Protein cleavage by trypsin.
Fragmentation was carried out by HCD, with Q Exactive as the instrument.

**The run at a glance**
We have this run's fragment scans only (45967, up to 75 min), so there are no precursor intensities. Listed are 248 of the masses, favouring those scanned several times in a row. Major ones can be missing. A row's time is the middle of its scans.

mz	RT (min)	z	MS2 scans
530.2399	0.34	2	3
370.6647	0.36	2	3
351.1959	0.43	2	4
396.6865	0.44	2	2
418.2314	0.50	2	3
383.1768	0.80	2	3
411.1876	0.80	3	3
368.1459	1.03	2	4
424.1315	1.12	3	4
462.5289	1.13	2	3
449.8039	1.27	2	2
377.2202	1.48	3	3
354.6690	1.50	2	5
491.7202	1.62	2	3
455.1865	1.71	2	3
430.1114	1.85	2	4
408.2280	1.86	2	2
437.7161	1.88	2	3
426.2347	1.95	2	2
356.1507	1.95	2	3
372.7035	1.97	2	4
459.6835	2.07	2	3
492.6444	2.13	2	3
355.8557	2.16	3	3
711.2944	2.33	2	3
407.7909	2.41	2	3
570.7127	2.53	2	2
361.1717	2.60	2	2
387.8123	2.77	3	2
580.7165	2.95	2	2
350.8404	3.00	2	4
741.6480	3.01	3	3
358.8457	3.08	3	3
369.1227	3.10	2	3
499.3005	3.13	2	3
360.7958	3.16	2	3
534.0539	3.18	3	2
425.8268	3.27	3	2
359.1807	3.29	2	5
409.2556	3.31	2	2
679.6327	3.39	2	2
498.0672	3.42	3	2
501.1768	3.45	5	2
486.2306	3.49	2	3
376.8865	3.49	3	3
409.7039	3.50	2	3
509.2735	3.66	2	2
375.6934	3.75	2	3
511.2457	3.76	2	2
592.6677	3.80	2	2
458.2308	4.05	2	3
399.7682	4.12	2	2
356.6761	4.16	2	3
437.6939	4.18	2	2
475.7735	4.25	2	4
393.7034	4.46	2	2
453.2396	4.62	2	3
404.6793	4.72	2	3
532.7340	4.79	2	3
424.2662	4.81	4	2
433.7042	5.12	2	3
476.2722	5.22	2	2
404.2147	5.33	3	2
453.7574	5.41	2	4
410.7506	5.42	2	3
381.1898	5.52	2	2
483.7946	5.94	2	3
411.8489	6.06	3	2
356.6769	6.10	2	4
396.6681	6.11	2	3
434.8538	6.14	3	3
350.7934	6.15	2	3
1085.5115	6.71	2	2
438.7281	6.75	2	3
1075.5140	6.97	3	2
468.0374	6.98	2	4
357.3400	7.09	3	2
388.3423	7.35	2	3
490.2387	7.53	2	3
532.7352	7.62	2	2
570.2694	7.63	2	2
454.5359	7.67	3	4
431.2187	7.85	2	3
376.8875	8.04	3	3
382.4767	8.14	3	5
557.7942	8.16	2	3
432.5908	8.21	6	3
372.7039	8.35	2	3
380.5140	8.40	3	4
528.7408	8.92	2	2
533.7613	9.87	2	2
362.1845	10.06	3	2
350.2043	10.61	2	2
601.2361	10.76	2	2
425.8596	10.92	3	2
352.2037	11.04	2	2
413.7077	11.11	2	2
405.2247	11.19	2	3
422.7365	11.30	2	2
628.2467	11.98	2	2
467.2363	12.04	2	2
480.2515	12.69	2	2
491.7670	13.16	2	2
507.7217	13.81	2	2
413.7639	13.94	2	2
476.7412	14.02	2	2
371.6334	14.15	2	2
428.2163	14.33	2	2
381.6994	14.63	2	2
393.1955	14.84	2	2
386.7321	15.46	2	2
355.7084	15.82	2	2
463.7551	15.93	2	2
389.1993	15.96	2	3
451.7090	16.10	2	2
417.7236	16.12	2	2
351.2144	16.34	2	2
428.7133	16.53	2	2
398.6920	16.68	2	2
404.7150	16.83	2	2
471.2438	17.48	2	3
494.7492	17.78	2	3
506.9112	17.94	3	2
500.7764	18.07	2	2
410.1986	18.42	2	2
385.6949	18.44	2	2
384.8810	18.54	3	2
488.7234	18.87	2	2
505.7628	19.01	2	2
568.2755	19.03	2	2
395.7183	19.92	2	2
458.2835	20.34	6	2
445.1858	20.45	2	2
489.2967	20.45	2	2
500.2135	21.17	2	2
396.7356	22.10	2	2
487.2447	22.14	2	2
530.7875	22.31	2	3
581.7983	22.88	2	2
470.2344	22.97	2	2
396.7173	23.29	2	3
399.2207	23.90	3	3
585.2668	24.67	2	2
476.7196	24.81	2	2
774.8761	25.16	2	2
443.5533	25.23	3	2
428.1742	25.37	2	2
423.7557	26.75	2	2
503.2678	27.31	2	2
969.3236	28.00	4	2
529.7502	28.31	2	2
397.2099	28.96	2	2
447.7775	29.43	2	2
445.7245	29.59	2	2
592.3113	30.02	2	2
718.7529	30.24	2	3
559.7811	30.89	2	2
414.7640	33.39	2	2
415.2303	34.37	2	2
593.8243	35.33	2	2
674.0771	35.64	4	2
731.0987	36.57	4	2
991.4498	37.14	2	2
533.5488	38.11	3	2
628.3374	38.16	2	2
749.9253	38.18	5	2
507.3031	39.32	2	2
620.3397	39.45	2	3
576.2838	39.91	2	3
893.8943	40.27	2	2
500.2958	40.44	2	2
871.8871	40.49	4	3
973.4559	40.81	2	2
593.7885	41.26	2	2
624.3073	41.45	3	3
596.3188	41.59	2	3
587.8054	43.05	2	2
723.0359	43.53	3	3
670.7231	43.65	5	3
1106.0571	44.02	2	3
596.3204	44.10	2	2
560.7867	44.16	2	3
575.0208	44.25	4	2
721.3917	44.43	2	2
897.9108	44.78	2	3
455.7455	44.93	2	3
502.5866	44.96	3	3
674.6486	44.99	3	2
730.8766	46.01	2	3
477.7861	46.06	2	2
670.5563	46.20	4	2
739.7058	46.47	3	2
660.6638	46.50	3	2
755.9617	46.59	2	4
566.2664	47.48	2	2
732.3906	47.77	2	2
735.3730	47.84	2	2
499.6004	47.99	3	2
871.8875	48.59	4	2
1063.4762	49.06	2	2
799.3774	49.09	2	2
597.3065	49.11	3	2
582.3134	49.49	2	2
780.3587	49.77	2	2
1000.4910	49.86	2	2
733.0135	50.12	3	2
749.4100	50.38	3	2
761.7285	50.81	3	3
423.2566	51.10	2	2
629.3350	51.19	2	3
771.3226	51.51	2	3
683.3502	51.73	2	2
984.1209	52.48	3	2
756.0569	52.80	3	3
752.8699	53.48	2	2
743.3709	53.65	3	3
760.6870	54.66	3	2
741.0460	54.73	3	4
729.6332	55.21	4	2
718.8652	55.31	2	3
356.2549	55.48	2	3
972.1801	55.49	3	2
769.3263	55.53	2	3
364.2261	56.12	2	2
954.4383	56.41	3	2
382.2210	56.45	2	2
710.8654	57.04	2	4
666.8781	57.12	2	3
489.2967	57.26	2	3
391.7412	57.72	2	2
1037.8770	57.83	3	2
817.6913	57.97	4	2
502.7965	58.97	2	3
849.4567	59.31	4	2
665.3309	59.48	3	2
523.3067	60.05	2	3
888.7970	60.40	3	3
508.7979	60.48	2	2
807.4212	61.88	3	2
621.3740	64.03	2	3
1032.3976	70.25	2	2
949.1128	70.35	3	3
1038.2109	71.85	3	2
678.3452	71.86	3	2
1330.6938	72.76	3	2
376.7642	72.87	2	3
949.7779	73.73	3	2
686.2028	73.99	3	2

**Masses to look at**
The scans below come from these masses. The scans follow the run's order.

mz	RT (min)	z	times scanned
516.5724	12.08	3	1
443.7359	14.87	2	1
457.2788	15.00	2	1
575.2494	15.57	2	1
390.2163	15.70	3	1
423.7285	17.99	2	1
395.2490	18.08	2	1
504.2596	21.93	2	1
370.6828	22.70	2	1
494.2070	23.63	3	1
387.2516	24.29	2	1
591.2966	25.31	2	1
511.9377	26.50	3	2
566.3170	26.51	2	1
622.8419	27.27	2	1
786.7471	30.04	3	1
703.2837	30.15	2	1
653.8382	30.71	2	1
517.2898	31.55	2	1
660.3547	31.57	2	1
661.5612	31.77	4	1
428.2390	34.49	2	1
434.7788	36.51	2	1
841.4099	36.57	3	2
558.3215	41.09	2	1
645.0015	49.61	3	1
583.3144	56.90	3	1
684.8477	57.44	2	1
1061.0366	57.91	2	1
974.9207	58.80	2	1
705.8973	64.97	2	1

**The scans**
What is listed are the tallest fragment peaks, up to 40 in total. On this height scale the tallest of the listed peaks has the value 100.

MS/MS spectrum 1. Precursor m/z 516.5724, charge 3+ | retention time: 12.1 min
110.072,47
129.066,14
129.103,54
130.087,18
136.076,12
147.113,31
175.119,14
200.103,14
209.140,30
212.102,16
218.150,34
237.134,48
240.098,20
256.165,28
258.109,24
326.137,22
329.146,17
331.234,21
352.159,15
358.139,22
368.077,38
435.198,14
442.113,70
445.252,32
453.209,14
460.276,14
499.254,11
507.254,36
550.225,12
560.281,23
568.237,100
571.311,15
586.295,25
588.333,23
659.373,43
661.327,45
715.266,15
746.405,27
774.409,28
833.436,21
Ion assignments:
- 110.072: H immonium
- 129.103: y1-H2O
- 130.087: y1-NH3
- 147.113: y1
- 200.103: int AQ
- 209.140: a2
- 218.150: y2
- 237.134: b2
- 240.098: int QE-H2O
- 258.109: int QE
- 329.146: int AQE
- 331.234: y3
- 352.159: b3
- 358.139: b6²⁺
- 435.198: b4-H2O
- 453.209: b4
- 460.276: y4
- 550.225: b5-H2O
- 568.237: b5
- 571.311: y5-NH3
- 588.333: y5
- 659.373: y6
- 715.266: b6
- 746.405: y7
- 833.436: y8
Putative IDs: {"HVDTDM[Oxidation]SSAQEIAK": "99%"}

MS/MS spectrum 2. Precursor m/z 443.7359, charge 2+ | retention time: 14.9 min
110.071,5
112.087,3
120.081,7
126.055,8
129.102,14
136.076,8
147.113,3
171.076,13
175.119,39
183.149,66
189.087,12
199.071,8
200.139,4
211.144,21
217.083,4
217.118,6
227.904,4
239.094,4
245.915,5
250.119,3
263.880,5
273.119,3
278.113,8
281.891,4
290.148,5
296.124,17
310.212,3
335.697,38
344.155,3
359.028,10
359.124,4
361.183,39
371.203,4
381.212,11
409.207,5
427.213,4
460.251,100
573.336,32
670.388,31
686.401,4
Ion assignments:
- 112.087: R-NH3 immonium
- 175.119: y1
- 183.149: int PI-CO
- 189.087: a2
- 199.071: b2-H2O
- 211.144: int PI
- 217.083: b2
- 273.119: y2-NH3
- 290.148: y2
- 296.124: b3-H2O
- 310.212: int PIV
- 335.697: y6²⁺
- 344.155: y3-NH3
- 361.183: y3
- 409.207: b4-H2O
- 460.251: y4
- 573.336: y5
- 670.388: y6
Putative IDs: {"ESPIVADR": "99%"}

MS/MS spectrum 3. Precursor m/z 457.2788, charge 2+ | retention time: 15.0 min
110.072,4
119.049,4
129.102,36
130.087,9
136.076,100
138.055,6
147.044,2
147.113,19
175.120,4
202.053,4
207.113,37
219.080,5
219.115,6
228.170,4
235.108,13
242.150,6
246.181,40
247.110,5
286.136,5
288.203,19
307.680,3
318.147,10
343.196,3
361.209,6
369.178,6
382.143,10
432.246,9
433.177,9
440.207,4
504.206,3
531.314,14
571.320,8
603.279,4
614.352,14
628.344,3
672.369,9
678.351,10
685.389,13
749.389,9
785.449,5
Ion assignments:
- 175.120: y1
- 288.203: y2
- 571.320: y5
- 672.369: y6
- 785.449: y7
Putative IDs: {"KLTPADIR": "90%"}

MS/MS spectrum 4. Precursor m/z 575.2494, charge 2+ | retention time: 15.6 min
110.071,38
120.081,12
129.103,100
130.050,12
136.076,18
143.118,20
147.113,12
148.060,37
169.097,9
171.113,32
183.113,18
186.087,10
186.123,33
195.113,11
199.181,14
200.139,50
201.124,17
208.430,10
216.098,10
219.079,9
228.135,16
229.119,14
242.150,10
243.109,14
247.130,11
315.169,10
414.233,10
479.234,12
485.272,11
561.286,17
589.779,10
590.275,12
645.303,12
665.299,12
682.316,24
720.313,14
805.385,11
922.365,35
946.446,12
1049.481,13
Ion assignments:
- 129.103: y1-H2O
- 147.113: y1
- 200.139: a2
- 228.135: b2
- 315.169: b3
- 720.313: y6
- 922.365: y8
Putative IDs: {"NLSDDVDDEK": "70%"}

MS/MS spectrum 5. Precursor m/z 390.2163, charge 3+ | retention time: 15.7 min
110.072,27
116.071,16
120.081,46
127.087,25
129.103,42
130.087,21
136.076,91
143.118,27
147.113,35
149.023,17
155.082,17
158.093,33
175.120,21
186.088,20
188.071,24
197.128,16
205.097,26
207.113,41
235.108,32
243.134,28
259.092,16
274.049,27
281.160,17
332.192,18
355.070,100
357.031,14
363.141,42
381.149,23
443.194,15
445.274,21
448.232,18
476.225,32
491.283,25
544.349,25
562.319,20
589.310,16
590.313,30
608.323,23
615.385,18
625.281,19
Ion assignments:
- 110.072: H immonium
- 129.103: y1-H2O
- 130.087: y1-NH3
- 147.113: y1
- 363.141: b3-H2O
- 381.149: b3
- 476.225: b4-H2O
- 491.283: y5
- 562.319: y6
- 589.310: b5-H2O
Putative IDs: {"ENHIIASGSIK": "90%"}

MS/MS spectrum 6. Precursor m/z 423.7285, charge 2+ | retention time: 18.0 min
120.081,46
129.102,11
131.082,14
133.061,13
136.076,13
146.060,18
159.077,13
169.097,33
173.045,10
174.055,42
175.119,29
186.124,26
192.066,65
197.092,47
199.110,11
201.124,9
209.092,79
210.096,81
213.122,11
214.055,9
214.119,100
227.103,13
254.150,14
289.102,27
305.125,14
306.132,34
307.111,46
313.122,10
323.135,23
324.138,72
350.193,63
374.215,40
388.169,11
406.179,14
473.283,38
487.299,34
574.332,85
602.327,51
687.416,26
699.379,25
Ion assignments:
- 120.081: F immonium
- 175.119: y1
- 350.193: y6²⁺
- 473.283: y4
- 602.327: y5
- 699.379: y6
Putative IDs: {"FPEAQVR": "95%"}

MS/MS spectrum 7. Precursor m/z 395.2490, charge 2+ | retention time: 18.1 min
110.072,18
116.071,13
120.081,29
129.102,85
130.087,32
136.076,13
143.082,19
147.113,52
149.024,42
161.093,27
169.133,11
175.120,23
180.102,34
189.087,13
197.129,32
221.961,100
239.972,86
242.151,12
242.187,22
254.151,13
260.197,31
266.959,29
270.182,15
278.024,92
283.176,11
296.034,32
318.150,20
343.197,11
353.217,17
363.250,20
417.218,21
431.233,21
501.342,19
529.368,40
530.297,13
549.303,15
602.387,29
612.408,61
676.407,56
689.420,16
Ion assignments:
- 129.102: y1-H2O
- 130.087: y1-NH3
- 147.113: y1
- 197.129: b2-CH4SO
- 242.187: y2-H2O
- 254.151: b3-CH4SO
- 260.197: y2
- 318.150: b3
- 353.217: b4-CH4SO
- 363.250: p-CH4SO²⁺
- 417.218: b4
- 529.368: y5
- 530.297: b5
Putative IDs: {"M[Oxidation]IGVLIK": "85%"}

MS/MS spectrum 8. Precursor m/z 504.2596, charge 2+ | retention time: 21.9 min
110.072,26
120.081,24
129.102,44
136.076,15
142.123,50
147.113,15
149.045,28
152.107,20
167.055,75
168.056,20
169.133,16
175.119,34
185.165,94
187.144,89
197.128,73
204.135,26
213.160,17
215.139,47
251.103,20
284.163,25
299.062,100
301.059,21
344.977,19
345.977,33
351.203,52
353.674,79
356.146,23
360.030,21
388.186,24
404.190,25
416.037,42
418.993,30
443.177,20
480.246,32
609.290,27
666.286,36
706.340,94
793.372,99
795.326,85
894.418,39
Ion assignments:
- 120.081: F immonium
- 129.102: y1-H2O
- 147.113: y1
- 187.144: a2
- 197.128: b2-H2O
- 204.135: y2
- 215.139: b2
- 284.163: b3-H2O
- 351.203: y3
- 353.674: y6²⁺
- 356.146: int PEE
- 388.186: y7-H2O²⁺
- 443.177: int SPEE
- 480.246: y4
- 609.290: y5
- 706.340: y6
- 793.372: y7
- 894.418: y8
Putative IDs: {"LTSPEEFGK": "99%"}

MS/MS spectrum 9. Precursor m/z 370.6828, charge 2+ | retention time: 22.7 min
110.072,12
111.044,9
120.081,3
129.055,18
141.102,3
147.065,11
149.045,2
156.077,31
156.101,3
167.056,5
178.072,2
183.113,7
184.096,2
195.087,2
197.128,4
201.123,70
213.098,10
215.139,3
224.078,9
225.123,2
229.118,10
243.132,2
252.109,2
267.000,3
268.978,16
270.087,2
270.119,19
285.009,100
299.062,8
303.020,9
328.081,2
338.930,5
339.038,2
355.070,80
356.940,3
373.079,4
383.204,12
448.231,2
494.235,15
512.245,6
Ion assignments:
- 110.072: H immonium
- 156.077: y1
- 195.087: y2-H2O
- 201.123: a2
- 213.098: y2
- 229.118: b2
- 252.109: y3-H2O
- 270.119: y3
- 383.204: y4
- 494.235: y5-H2O
- 512.245: y5
Putative IDs: {"DLELGGH": "99%"}

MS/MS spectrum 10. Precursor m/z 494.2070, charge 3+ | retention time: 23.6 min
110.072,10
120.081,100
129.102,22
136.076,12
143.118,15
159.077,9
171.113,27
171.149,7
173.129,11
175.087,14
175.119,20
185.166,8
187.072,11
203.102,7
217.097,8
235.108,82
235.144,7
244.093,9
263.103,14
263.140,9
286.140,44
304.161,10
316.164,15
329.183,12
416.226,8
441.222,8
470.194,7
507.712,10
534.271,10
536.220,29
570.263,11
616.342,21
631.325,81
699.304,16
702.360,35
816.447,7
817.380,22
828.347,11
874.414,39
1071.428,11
Ion assignments:
- 110.072: H immonium
- 120.081: F immonium
- 159.077: int GE-CO
- 175.119: y1
- 187.072: int GE
- 235.108: a2
- 244.093: int GGE
- 263.103: b2
- 304.161: y2
- 441.222: y3
- 470.194: y7-H2O²⁺
- 507.712: y8²⁺
- 536.220: y9²⁺
- 570.263: y4
- 699.304: y5
- 828.347: y6
- 1071.428: y9
Putative IDs: {"DFFGGEEEEHER": "99%"}

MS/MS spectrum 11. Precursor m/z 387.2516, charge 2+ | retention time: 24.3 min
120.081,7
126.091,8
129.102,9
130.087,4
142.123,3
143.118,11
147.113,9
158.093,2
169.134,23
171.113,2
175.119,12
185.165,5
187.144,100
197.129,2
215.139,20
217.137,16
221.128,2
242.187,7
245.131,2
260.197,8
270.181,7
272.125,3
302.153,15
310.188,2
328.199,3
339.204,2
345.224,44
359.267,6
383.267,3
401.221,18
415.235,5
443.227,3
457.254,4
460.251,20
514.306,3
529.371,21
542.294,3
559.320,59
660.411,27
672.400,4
Against scan 7, this peptide measures about 15.99 Da lighter. Shared peaks include that scan's y1, y2 and y5. Shifted by that mass: that scan's b3 to 302.153, b4 to 401.221, b5 to 514.306.
Ion assignments:
- 129.102: y1-H2O
- 130.087: y1-NH3
- 147.113: y1
- 217.137: a2
- 242.187: y2-H2O
- 245.131: b2
- 260.197: y2
- 302.153: b3
- 401.221: b4
- 514.306: b5
- 529.371: y5
Putative IDs: {"MIGVLIK": "75%"}

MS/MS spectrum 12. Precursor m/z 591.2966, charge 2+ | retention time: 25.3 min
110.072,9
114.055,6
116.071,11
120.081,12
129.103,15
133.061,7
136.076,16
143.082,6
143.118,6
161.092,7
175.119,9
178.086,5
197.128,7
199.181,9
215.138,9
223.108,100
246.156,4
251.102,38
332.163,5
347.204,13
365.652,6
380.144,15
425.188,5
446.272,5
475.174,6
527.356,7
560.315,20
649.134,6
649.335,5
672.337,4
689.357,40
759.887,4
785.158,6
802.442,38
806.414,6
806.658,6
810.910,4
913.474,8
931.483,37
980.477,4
Ion assignments:
- 136.076: Y immonium
- 175.119: y1
- 223.108: a2
- 246.156: y2
- 251.102: b2
- 347.204: y3
- 380.144: b3
- 446.272: y4
- 560.315: y5
- 672.337: y6-NH3
- 689.357: y6
- 802.442: y7
- 913.474: y8-H2O
- 931.483: y8
Putative IDs: {"SYEIENVTAR": "99%"}

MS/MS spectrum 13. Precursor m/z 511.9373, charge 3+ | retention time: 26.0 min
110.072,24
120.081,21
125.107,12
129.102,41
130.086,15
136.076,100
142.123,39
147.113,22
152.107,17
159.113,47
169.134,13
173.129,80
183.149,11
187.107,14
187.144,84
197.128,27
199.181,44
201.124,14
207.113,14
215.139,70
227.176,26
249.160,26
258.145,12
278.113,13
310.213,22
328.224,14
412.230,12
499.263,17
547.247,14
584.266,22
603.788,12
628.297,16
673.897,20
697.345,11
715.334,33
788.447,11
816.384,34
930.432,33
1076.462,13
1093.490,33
Ion assignments:
- 110.072: H immonium
- 129.102: y1-H2O
- 130.086: y1-NH3
- 136.076: Y immonium
- 147.113: y1
- 187.144: a2
- 197.128: b2-H2O
- 199.181: int LL-CO
- 215.139: b2
- 227.176: int LL
- 258.145: y2-NH3
- 278.113: int YN
- 310.213: b3-H2O
- 328.224: b3
- 412.230: y3
- 499.263: y4
- 547.247: y9²⁺
- 603.788: y10²⁺
- 628.297: y5
- 715.334: y6
- 816.384: y7
- 930.432: y8
- 1076.462: y9-NH3
- 1093.490: y9
Putative IDs: {"LTLLYNTSESHQK": "99%"}

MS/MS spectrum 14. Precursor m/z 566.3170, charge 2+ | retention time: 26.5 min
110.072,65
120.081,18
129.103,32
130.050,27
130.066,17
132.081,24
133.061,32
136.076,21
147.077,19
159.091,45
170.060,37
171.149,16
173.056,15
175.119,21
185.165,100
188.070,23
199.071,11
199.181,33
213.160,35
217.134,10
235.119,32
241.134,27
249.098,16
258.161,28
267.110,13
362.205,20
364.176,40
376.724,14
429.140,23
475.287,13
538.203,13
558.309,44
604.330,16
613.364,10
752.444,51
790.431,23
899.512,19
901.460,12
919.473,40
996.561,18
Ion assignments:
- 129.103: y1-H2O
- 185.165: a2
- 213.160: b2
- 362.205: y3
- 475.287: y4
- 604.330: y5
- 790.431: y7
- 901.460: y8-H2O
- 919.473: y8
Putative IDs: {"LVESVELNTK": "99%"}

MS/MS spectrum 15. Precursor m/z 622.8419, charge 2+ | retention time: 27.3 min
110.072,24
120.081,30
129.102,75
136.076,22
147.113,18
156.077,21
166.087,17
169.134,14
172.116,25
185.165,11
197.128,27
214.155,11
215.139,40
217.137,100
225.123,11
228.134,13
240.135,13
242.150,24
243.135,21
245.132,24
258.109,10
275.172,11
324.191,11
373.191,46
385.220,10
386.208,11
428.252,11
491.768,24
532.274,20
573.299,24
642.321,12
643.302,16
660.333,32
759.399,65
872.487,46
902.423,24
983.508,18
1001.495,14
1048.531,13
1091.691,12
Ion assignments:
- 129.102: y1-H2O
- 147.113: y1
- 214.155: int LQ-CO
- 217.137: a2
- 228.134: int VQ
- 242.150: int LQ
- 245.132: b2
- 258.109: int QE
- 275.172: y2
- 373.191: b3
- 385.220: y3-H2O
- 386.208: y3-NH3
- 491.768: y8-H2O²⁺
- 532.274: y4
- 642.321: y5-H2O
- 643.302: y5-NH3
- 660.333: y5
- 759.399: y6
- 872.487: y7
Putative IDs: {"MLQIVQEQQK": "99%"}

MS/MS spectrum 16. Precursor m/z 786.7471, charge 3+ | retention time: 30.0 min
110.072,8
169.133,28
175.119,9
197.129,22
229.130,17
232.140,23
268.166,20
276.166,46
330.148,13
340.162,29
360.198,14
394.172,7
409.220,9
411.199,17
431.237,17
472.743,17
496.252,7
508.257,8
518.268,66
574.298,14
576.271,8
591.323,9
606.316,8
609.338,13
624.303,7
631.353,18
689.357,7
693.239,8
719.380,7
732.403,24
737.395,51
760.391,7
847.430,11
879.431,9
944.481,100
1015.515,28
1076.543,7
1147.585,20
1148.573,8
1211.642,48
Ion assignments:
- 110.072: H immonium
- 169.133: int PV-CO
- 175.119: y1
- 197.129: int PV
- 268.166: int APV
- 276.166: y2
- 340.162: int QPGG
- 360.198: b7-H2O²⁺
- 409.220: b4
- 411.199: int PGGQA
- 472.743: y9²⁺
- 496.252: b5
- 508.257: y10²⁺
- 574.298: b12²⁺
- 576.271: y5
- 591.323: b6-H2O
- 606.316: y12²⁺
- 609.338: b6
- 689.357: y6
- 719.380: b7-H2O
- 737.395: b7
- 760.391: y7
- 847.430: y8
- 944.481: y9
- 1015.515: y10
- 1076.543: b11
- 1147.585: b12
- 1211.642: y12
Putative IDs: {"ISHASLQPGGQAPVAPSAINADTR": "99%"}

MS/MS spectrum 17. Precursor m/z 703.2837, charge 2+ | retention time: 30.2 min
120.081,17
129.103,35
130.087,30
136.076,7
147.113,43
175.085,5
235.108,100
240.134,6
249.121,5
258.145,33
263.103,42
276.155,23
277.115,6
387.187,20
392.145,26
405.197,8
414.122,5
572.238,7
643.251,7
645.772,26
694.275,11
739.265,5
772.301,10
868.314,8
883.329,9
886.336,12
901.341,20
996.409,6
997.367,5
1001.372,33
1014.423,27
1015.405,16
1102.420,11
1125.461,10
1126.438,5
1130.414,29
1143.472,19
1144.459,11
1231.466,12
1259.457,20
Ion assignments: none made
Putative IDs: no peptide assigned

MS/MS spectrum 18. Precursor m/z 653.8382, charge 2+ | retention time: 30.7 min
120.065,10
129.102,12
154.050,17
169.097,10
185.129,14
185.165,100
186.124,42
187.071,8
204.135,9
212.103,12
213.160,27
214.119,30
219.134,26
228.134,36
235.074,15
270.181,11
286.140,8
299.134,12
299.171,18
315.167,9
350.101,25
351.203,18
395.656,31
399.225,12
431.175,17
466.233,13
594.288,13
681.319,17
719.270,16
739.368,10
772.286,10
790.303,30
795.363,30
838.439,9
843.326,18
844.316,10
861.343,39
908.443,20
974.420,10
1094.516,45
Ion assignments:
- 129.102: y1-H2O
- 185.165: a2
- 186.124: y2-H2O
- 204.135: y2
- 213.160: b2
- 270.181: b3
- 286.140: int VGE
- 315.167: int INS
- 351.203: y3
- 399.225: b4
- 466.233: y4
- 594.288: y6
- 681.319: y7
- 795.363: y8
- 908.443: y9
- 1094.516: y11
Putative IDs: {"LVGEINSGADFGK": "99%"}

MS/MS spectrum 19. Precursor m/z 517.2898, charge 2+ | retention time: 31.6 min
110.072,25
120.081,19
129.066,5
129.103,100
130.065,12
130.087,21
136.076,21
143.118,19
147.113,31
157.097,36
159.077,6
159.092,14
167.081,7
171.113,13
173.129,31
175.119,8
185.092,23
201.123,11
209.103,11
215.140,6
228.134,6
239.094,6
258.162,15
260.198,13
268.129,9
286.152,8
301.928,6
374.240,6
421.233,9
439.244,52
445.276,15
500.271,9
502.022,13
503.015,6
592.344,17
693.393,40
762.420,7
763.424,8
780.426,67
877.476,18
Ion assignments:
- 120.081: F immonium
- 129.103: a2
- 130.087: y1-NH3
- 147.113: y1
- 157.097: b2
- 167.081: int PS-H2O
- 185.092: int PS
- 228.134: int NL
- 260.198: y2
- 374.240: y3
- 439.244: y8²⁺
- 445.276: y4
- 592.344: y5
- 693.393: y6
- 762.420: y7-H2O
- 780.426: y7
- 877.476: y8
Putative IDs: {"GVPSTFANLK": "99%"}

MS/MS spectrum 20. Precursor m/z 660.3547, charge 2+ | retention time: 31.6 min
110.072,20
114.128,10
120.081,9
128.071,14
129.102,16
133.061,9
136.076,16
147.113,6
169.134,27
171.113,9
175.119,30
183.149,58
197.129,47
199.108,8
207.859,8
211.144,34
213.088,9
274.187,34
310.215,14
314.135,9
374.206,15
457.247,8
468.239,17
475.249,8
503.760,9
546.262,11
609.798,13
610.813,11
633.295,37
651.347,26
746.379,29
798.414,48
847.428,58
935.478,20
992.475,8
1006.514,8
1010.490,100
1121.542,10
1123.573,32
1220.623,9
Ion assignments:
- 136.076: Y immonium
- 169.134: a2
- 175.119: y1
- 183.149: int PI-CO
- 197.129: b2
- 211.144: int PI
- 310.215: b3
- 374.206: int PIY
- 546.262: y5
- 610.813: y11²⁺
- 633.295: y6
- 651.347: p-H2O²⁺
- 746.379: y7
- 847.428: y8
- 992.475: y9-H2O
- 1010.490: y9
- 1123.573: y10
- 1220.623: y11
Putative IDs: {"VPIYTLSANGER": "99%"}

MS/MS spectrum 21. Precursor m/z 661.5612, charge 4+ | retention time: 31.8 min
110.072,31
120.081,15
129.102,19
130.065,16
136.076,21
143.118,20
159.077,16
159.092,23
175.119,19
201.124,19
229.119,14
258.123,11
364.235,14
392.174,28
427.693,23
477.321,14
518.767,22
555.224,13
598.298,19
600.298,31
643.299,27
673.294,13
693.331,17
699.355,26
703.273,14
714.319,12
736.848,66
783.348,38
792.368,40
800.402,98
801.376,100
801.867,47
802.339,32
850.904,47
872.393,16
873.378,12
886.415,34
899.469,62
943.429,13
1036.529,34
Ion assignments:
- 110.072: H immonium
- 136.076: Y immonium
- 159.077: int AS
- 159.092: W immonium
- 175.119: y1
- 201.124: int VT
- 229.119: int VE
- 258.123: b2
- 518.767: y9²⁺
- 555.224: b5-NH3
- 598.298: y5
- 600.298: y10²⁺
- 693.331: y12²⁺
- 699.355: y6
- 714.319: b7
- 736.848: y13²⁺
- 783.348: b8-H2O
- 792.368: y14-H2O²⁺
- 800.402: y7
- 801.376: y14²⁺
- 850.904: y15²⁺
- 872.393: b9
- 886.415: y16²⁺
- 899.469: y8
- 943.429: b10
- 1036.529: y9
Putative IDs: {"WAQADAASAAVESADYHVTTSQHAR": "99%"}

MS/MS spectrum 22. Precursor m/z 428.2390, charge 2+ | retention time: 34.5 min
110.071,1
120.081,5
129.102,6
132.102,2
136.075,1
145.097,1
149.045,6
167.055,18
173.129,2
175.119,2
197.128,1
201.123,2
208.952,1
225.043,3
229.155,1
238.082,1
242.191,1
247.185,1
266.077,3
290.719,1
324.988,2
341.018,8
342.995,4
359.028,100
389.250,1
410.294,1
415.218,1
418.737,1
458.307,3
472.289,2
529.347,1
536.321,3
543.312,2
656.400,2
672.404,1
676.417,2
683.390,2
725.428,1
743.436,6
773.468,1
Ion assignments:
- 120.081: F immonium
- 145.097: a2
- 175.119: y1
- 389.250: y3
- 536.321: y4
- 683.390: y5
Putative IDs: {"ATFFITR": "90%"}

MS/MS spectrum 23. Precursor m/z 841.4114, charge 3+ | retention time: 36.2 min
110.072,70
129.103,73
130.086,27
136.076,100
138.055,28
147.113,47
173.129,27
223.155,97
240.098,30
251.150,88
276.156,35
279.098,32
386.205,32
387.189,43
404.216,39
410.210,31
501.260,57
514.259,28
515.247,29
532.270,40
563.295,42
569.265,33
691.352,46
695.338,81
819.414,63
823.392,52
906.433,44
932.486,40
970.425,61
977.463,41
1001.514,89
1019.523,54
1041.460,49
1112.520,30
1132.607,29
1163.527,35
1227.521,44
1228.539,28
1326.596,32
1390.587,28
Ion assignments:
- 110.072: H immonium
- 129.103: y1-H2O
- 130.086: y1-NH3
- 136.076: Y immonium
- 147.113: y1
- 223.155: a2
- 251.150: b2
- 276.156: y2
- 279.098: int YD
- 386.205: y3-H2O
- 387.189: y3-NH3
- 404.216: y3
- 410.210: b7²⁺
- 501.260: b9-H2O²⁺
- 514.259: y4-H2O
- 515.247: y4-NH3
- 532.270: y4
- 563.295: b5
- 569.265: int PSQQQ
- 691.352: b6
- 695.338: y5
- 819.414: b7
- 823.392: y6
- 906.433: y7-CH4SO
- 932.486: b8
- 970.425: y7
- 977.463: y8-CH4SO
- 1001.514: b9-H2O
- 1019.523: b9
- 1041.460: y8
- 1112.520: y9
- 1132.607: b10
- 1163.527: y10-CH4SO
- 1227.521: y10
- 1326.596: y11-CH4SO
- 1390.587: y11
Putative IDs: {"HIPSQQQLSIYDAAM[Oxidation]QYQQEK": "99%"}

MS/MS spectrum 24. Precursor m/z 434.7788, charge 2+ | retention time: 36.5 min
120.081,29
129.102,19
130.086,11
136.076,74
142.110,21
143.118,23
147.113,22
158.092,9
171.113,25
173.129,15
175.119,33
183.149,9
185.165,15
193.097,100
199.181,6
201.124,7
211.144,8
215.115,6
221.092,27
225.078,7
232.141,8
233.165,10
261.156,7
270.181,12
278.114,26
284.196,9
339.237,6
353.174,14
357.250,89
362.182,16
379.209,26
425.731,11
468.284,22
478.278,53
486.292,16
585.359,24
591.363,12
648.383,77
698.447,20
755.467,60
Ion assignments:
- 129.102: y1-H2O
- 130.086: y1-NH3
- 143.118: a2
- 147.113: y1
- 171.113: b2
- 270.181: int GLV
- 284.196: b3
- 339.237: y3-H2O
- 357.250: y3
- 468.284: y4-H2O
- 486.292: y4
- 585.359: y5
- 698.447: y6
- 755.467: y7
Putative IDs: {"LGLVEPLK": "99%"}

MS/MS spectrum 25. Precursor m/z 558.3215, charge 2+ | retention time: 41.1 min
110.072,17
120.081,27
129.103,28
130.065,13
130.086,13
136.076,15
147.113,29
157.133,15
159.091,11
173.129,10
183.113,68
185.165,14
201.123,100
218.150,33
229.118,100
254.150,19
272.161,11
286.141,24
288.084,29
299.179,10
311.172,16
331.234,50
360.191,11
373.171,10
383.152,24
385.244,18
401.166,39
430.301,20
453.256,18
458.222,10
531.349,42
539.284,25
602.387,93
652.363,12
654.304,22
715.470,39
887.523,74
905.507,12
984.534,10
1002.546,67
Ion assignments:
- 129.103: y1-H2O
- 130.086: y1-NH3
- 147.113: y1
- 201.123: a2
- 218.150: y2
- 229.118: b2
- 254.150: int ATV-H2O
- 272.161: int ATV
- 286.141: b3
- 288.084: int DGD
- 331.234: y3
- 373.171: a4
- 383.152: b4-H2O
- 385.244: int IATV
- 401.166: b4
- 430.301: y4
- 531.349: y5
- 602.387: y6
- 715.470: y7
- 887.523: y9
- 984.534: y10-H2O
- 1002.546: y10
Putative IDs: {"LDGDIATVLAK": "99%"}

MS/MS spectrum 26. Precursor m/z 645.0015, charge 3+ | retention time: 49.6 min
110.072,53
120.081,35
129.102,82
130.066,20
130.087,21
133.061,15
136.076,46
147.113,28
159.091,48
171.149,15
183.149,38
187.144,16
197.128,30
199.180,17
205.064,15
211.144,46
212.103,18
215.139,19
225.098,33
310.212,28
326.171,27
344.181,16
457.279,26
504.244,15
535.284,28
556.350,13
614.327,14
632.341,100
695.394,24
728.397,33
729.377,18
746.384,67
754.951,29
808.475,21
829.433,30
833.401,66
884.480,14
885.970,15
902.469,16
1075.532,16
Ion assignments:
- 120.081: F immonium
- 129.102: y1-H2O
- 130.087: y1-NH3
- 136.076: Y immonium
- 147.113: y1
- 183.149: a2
- 205.064: int GM[Oxidation]
- 211.144: b2
- 212.103: int NP
- 310.212: b3
- 457.279: b4
- 535.284: y5
- 556.350: b5
- 632.341: y6
- 728.397: b7
- 746.384: y7
- 884.480: b9
- 902.469: y9
Putative IDs: {"PLVFVGDVGM[Oxidation]GVNPPAGYK": "99%"}

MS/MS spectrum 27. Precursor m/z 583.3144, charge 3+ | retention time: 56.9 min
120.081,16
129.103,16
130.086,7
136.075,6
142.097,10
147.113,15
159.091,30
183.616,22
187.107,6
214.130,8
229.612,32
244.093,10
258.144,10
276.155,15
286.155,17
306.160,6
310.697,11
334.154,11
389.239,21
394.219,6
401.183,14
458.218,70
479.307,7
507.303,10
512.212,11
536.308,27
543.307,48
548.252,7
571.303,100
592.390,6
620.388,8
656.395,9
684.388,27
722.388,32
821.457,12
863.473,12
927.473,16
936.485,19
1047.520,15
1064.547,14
Ion assignments:
- 120.081: F immonium
- 129.103: y1-H2O
- 130.086: y1-NH3
- 147.113: y1
- 159.091: W immonium
- 214.130: b2
- 229.612: b4²⁺
- 244.093: int QD
- 258.144: y2-H2O
- 276.155: y2
- 286.155: b5²⁺
- 306.160: int WF-CO
- 334.154: int WF
- 389.239: y3
- 394.219: b4-CH4SO
- 401.183: int DVW
- 458.218: b4
- 507.303: b5-CH4SO
- 536.308: y4
- 543.307: a5
- 548.252: int DVWF
- 571.303: b5
- 620.388: b6-CH4SO
- 656.395: a6
- 684.388: b6
- 722.388: y5
- 821.457: y6
- 863.473: b8-CH4SO
- 927.473: b8
- 936.485: y7
- 1047.520: y8-NH3
- 1064.547: y8
Putative IDs: {"RGPM[Oxidation]LLQDVWFLEK": "99%"}

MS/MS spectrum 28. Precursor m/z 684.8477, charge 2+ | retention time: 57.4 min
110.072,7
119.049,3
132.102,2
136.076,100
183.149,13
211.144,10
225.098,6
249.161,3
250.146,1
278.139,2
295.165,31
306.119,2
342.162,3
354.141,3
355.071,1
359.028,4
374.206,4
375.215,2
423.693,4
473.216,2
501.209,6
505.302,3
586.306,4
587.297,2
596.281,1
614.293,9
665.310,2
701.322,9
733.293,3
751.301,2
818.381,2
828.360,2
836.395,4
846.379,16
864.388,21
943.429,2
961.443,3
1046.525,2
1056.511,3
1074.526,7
Ion assignments:
- 110.072: H immonium
- 132.102: y1
- 136.076: Y immonium
- 183.149: int PI-CO
- 211.144: int PI
- 225.098: b2
- 295.165: y2
- 342.162: b6-H2O²⁺
- 354.141: b3
- 374.206: int YPI
- 423.693: b7-H2O²⁺
- 473.216: a4
- 501.209: b4
- 505.302: y4
- 596.281: b5-H2O
- 614.293: b5
- 701.322: b6
- 836.395: a7
- 846.379: b7-H2O
- 864.388: b7
- 943.429: b8-H2O
- 961.443: b8
- 1046.525: a9
- 1056.511: b9-H2O
- 1074.526: b9
Putative IDs: {"HSEFISYPIYL": "99%"}

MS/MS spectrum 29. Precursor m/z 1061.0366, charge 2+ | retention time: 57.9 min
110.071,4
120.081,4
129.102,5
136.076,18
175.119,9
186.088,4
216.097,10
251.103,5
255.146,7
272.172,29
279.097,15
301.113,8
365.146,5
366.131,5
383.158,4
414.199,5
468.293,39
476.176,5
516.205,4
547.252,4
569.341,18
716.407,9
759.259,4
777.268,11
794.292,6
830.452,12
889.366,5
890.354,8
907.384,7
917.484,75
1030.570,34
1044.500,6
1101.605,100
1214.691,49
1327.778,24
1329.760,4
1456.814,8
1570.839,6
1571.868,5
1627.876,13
Ion assignments:
- 120.081: F immonium
- 136.076: Y immonium
- 175.119: y1
- 186.088: int QG
- 216.097: int SQ
- 251.103: a2
- 255.146: y2-NH3
- 272.172: y2
- 279.097: b2
- 301.113: int GNE
- 366.131: b3
- 414.199: int GNEL
- 468.293: y4
- 476.176: b4-H2O
- 569.341: y5
- 716.407: y6
- 777.268: b7-NH3
- 794.292: b7
- 830.452: y7
- 889.366: b8-H2O
- 890.354: b8-NH3
- 907.384: b8
- 917.484: y8
- 1030.570: y9
- 1101.605: y10
- 1214.691: y11
- 1327.778: y12
- 1456.814: y13
- 1627.876: y15
Putative IDs: {"YDSQGNELIAISNFTPVPR": "99%"}

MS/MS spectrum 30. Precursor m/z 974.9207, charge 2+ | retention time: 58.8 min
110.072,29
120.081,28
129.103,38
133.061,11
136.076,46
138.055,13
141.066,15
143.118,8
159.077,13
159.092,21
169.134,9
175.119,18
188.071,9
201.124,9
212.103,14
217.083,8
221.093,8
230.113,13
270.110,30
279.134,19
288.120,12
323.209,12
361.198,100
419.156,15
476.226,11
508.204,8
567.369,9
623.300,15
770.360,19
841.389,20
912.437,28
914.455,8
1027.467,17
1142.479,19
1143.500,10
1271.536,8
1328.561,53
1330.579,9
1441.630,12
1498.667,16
Ion assignments:
- 120.081: F immonium
- 136.076: Y immonium
- 141.066: b2-H2O
- 159.077: b2
- 159.092: W immonium
- 175.119: y1
- 217.083: int SE
- 221.093: int YG
- 270.110: b3-H2O
- 288.120: b3
- 361.198: y2
- 476.226: y3
- 508.204: b5
- 623.300: y4
- 770.360: y5
- 841.389: y6
- 912.437: y7
- 1027.467: y8
- 1142.479: y9
- 1271.536: y10
- 1328.561: y11
- 1441.630: y12
- 1498.667: y13
Putative IDs: {"ASEYGLGEDDAAFFDWR": "99%"}

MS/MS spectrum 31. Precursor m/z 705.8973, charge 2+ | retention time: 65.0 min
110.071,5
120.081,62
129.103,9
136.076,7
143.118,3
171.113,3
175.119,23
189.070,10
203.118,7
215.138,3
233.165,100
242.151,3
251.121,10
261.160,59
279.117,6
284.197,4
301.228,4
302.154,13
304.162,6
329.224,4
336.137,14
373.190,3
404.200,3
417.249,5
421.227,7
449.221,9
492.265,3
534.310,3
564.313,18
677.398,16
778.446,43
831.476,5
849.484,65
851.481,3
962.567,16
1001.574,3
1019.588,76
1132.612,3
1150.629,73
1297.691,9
Ion assignments:
- 120.081: F immonium
- 143.118: int GL-CO
- 171.113: int GL
- 175.119: y1
- 189.070: int MG
- 215.138: int TL
- 233.165: a2
- 242.151: int GLA
- 251.121: int FM-CO
- 261.160: b2
- 279.117: int FM
- 302.154: int MGL
- 304.162: y2
- 336.137: int FMG
- 373.190: int MGLA
- 417.249: y3
- 421.227: a4
- 449.221: b4
- 564.313: y4
- 677.398: y5
- 778.446: y6
- 831.476: y7-H2O
- 849.484: y7
- 962.567: y8
- 1001.574: y9-H2O
- 1019.588: y9
- 1132.612: y10-H2O
- 1150.629: y10
- 1297.691: y11
Putative IDs: {"IFMGLATLFLER": "65%", "IFMGLATIFLER": "35%"}
The I/L forms fit the peaks equally well.

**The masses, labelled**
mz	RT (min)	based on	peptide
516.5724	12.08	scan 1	HVDTDM[Oxidation]SSAQEIAK
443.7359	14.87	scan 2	ESPIVADR
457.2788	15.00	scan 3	KLTPADIR
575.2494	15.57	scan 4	NLSDDVDDEK (uncertain)
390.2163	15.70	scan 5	ENHIIASGSIK
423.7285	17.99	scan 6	FPEAQVR
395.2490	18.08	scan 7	M[Oxidation]IGVLIK
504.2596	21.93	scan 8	LTSPEEFGK
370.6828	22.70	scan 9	DLELGGH
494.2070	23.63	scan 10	DFFGGEEEEHER
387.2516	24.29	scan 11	MIGVLIK (uncertain)
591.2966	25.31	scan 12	SYEIENVTAR
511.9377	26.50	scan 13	LTLLYNTSESHQK
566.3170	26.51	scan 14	LVESVELNTK
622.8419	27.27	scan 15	MLQIVQEQQK
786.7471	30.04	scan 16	ISHASLQPGGQAPVAPSAINADTR
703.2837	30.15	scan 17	not assigned
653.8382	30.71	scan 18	LVGEINSGADFGK
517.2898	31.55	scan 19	GVPSTFANLK
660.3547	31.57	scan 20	VPIYTLSANGER
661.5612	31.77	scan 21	WAQADAASAAVESADYHVTTSQHAR
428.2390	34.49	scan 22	ATFFITR
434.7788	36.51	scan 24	LGLVEPLK
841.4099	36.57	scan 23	HIPSQQQLSIYDAAM[Oxidation]QYQQEK
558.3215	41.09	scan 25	LDGDIATVLAK
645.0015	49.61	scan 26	PLVFVGDVGM[Oxidation]GVNPPAGYK
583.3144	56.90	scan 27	RGPM[Oxidation]LLQDVWFLEK
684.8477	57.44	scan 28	HSEFISYPIYL
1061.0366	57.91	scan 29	YDSQGNELIAISNFTPVPR
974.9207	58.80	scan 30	ASEYGLGEDDAAFFDWR
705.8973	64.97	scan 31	IFMGLATLFLER (I or L uncertain)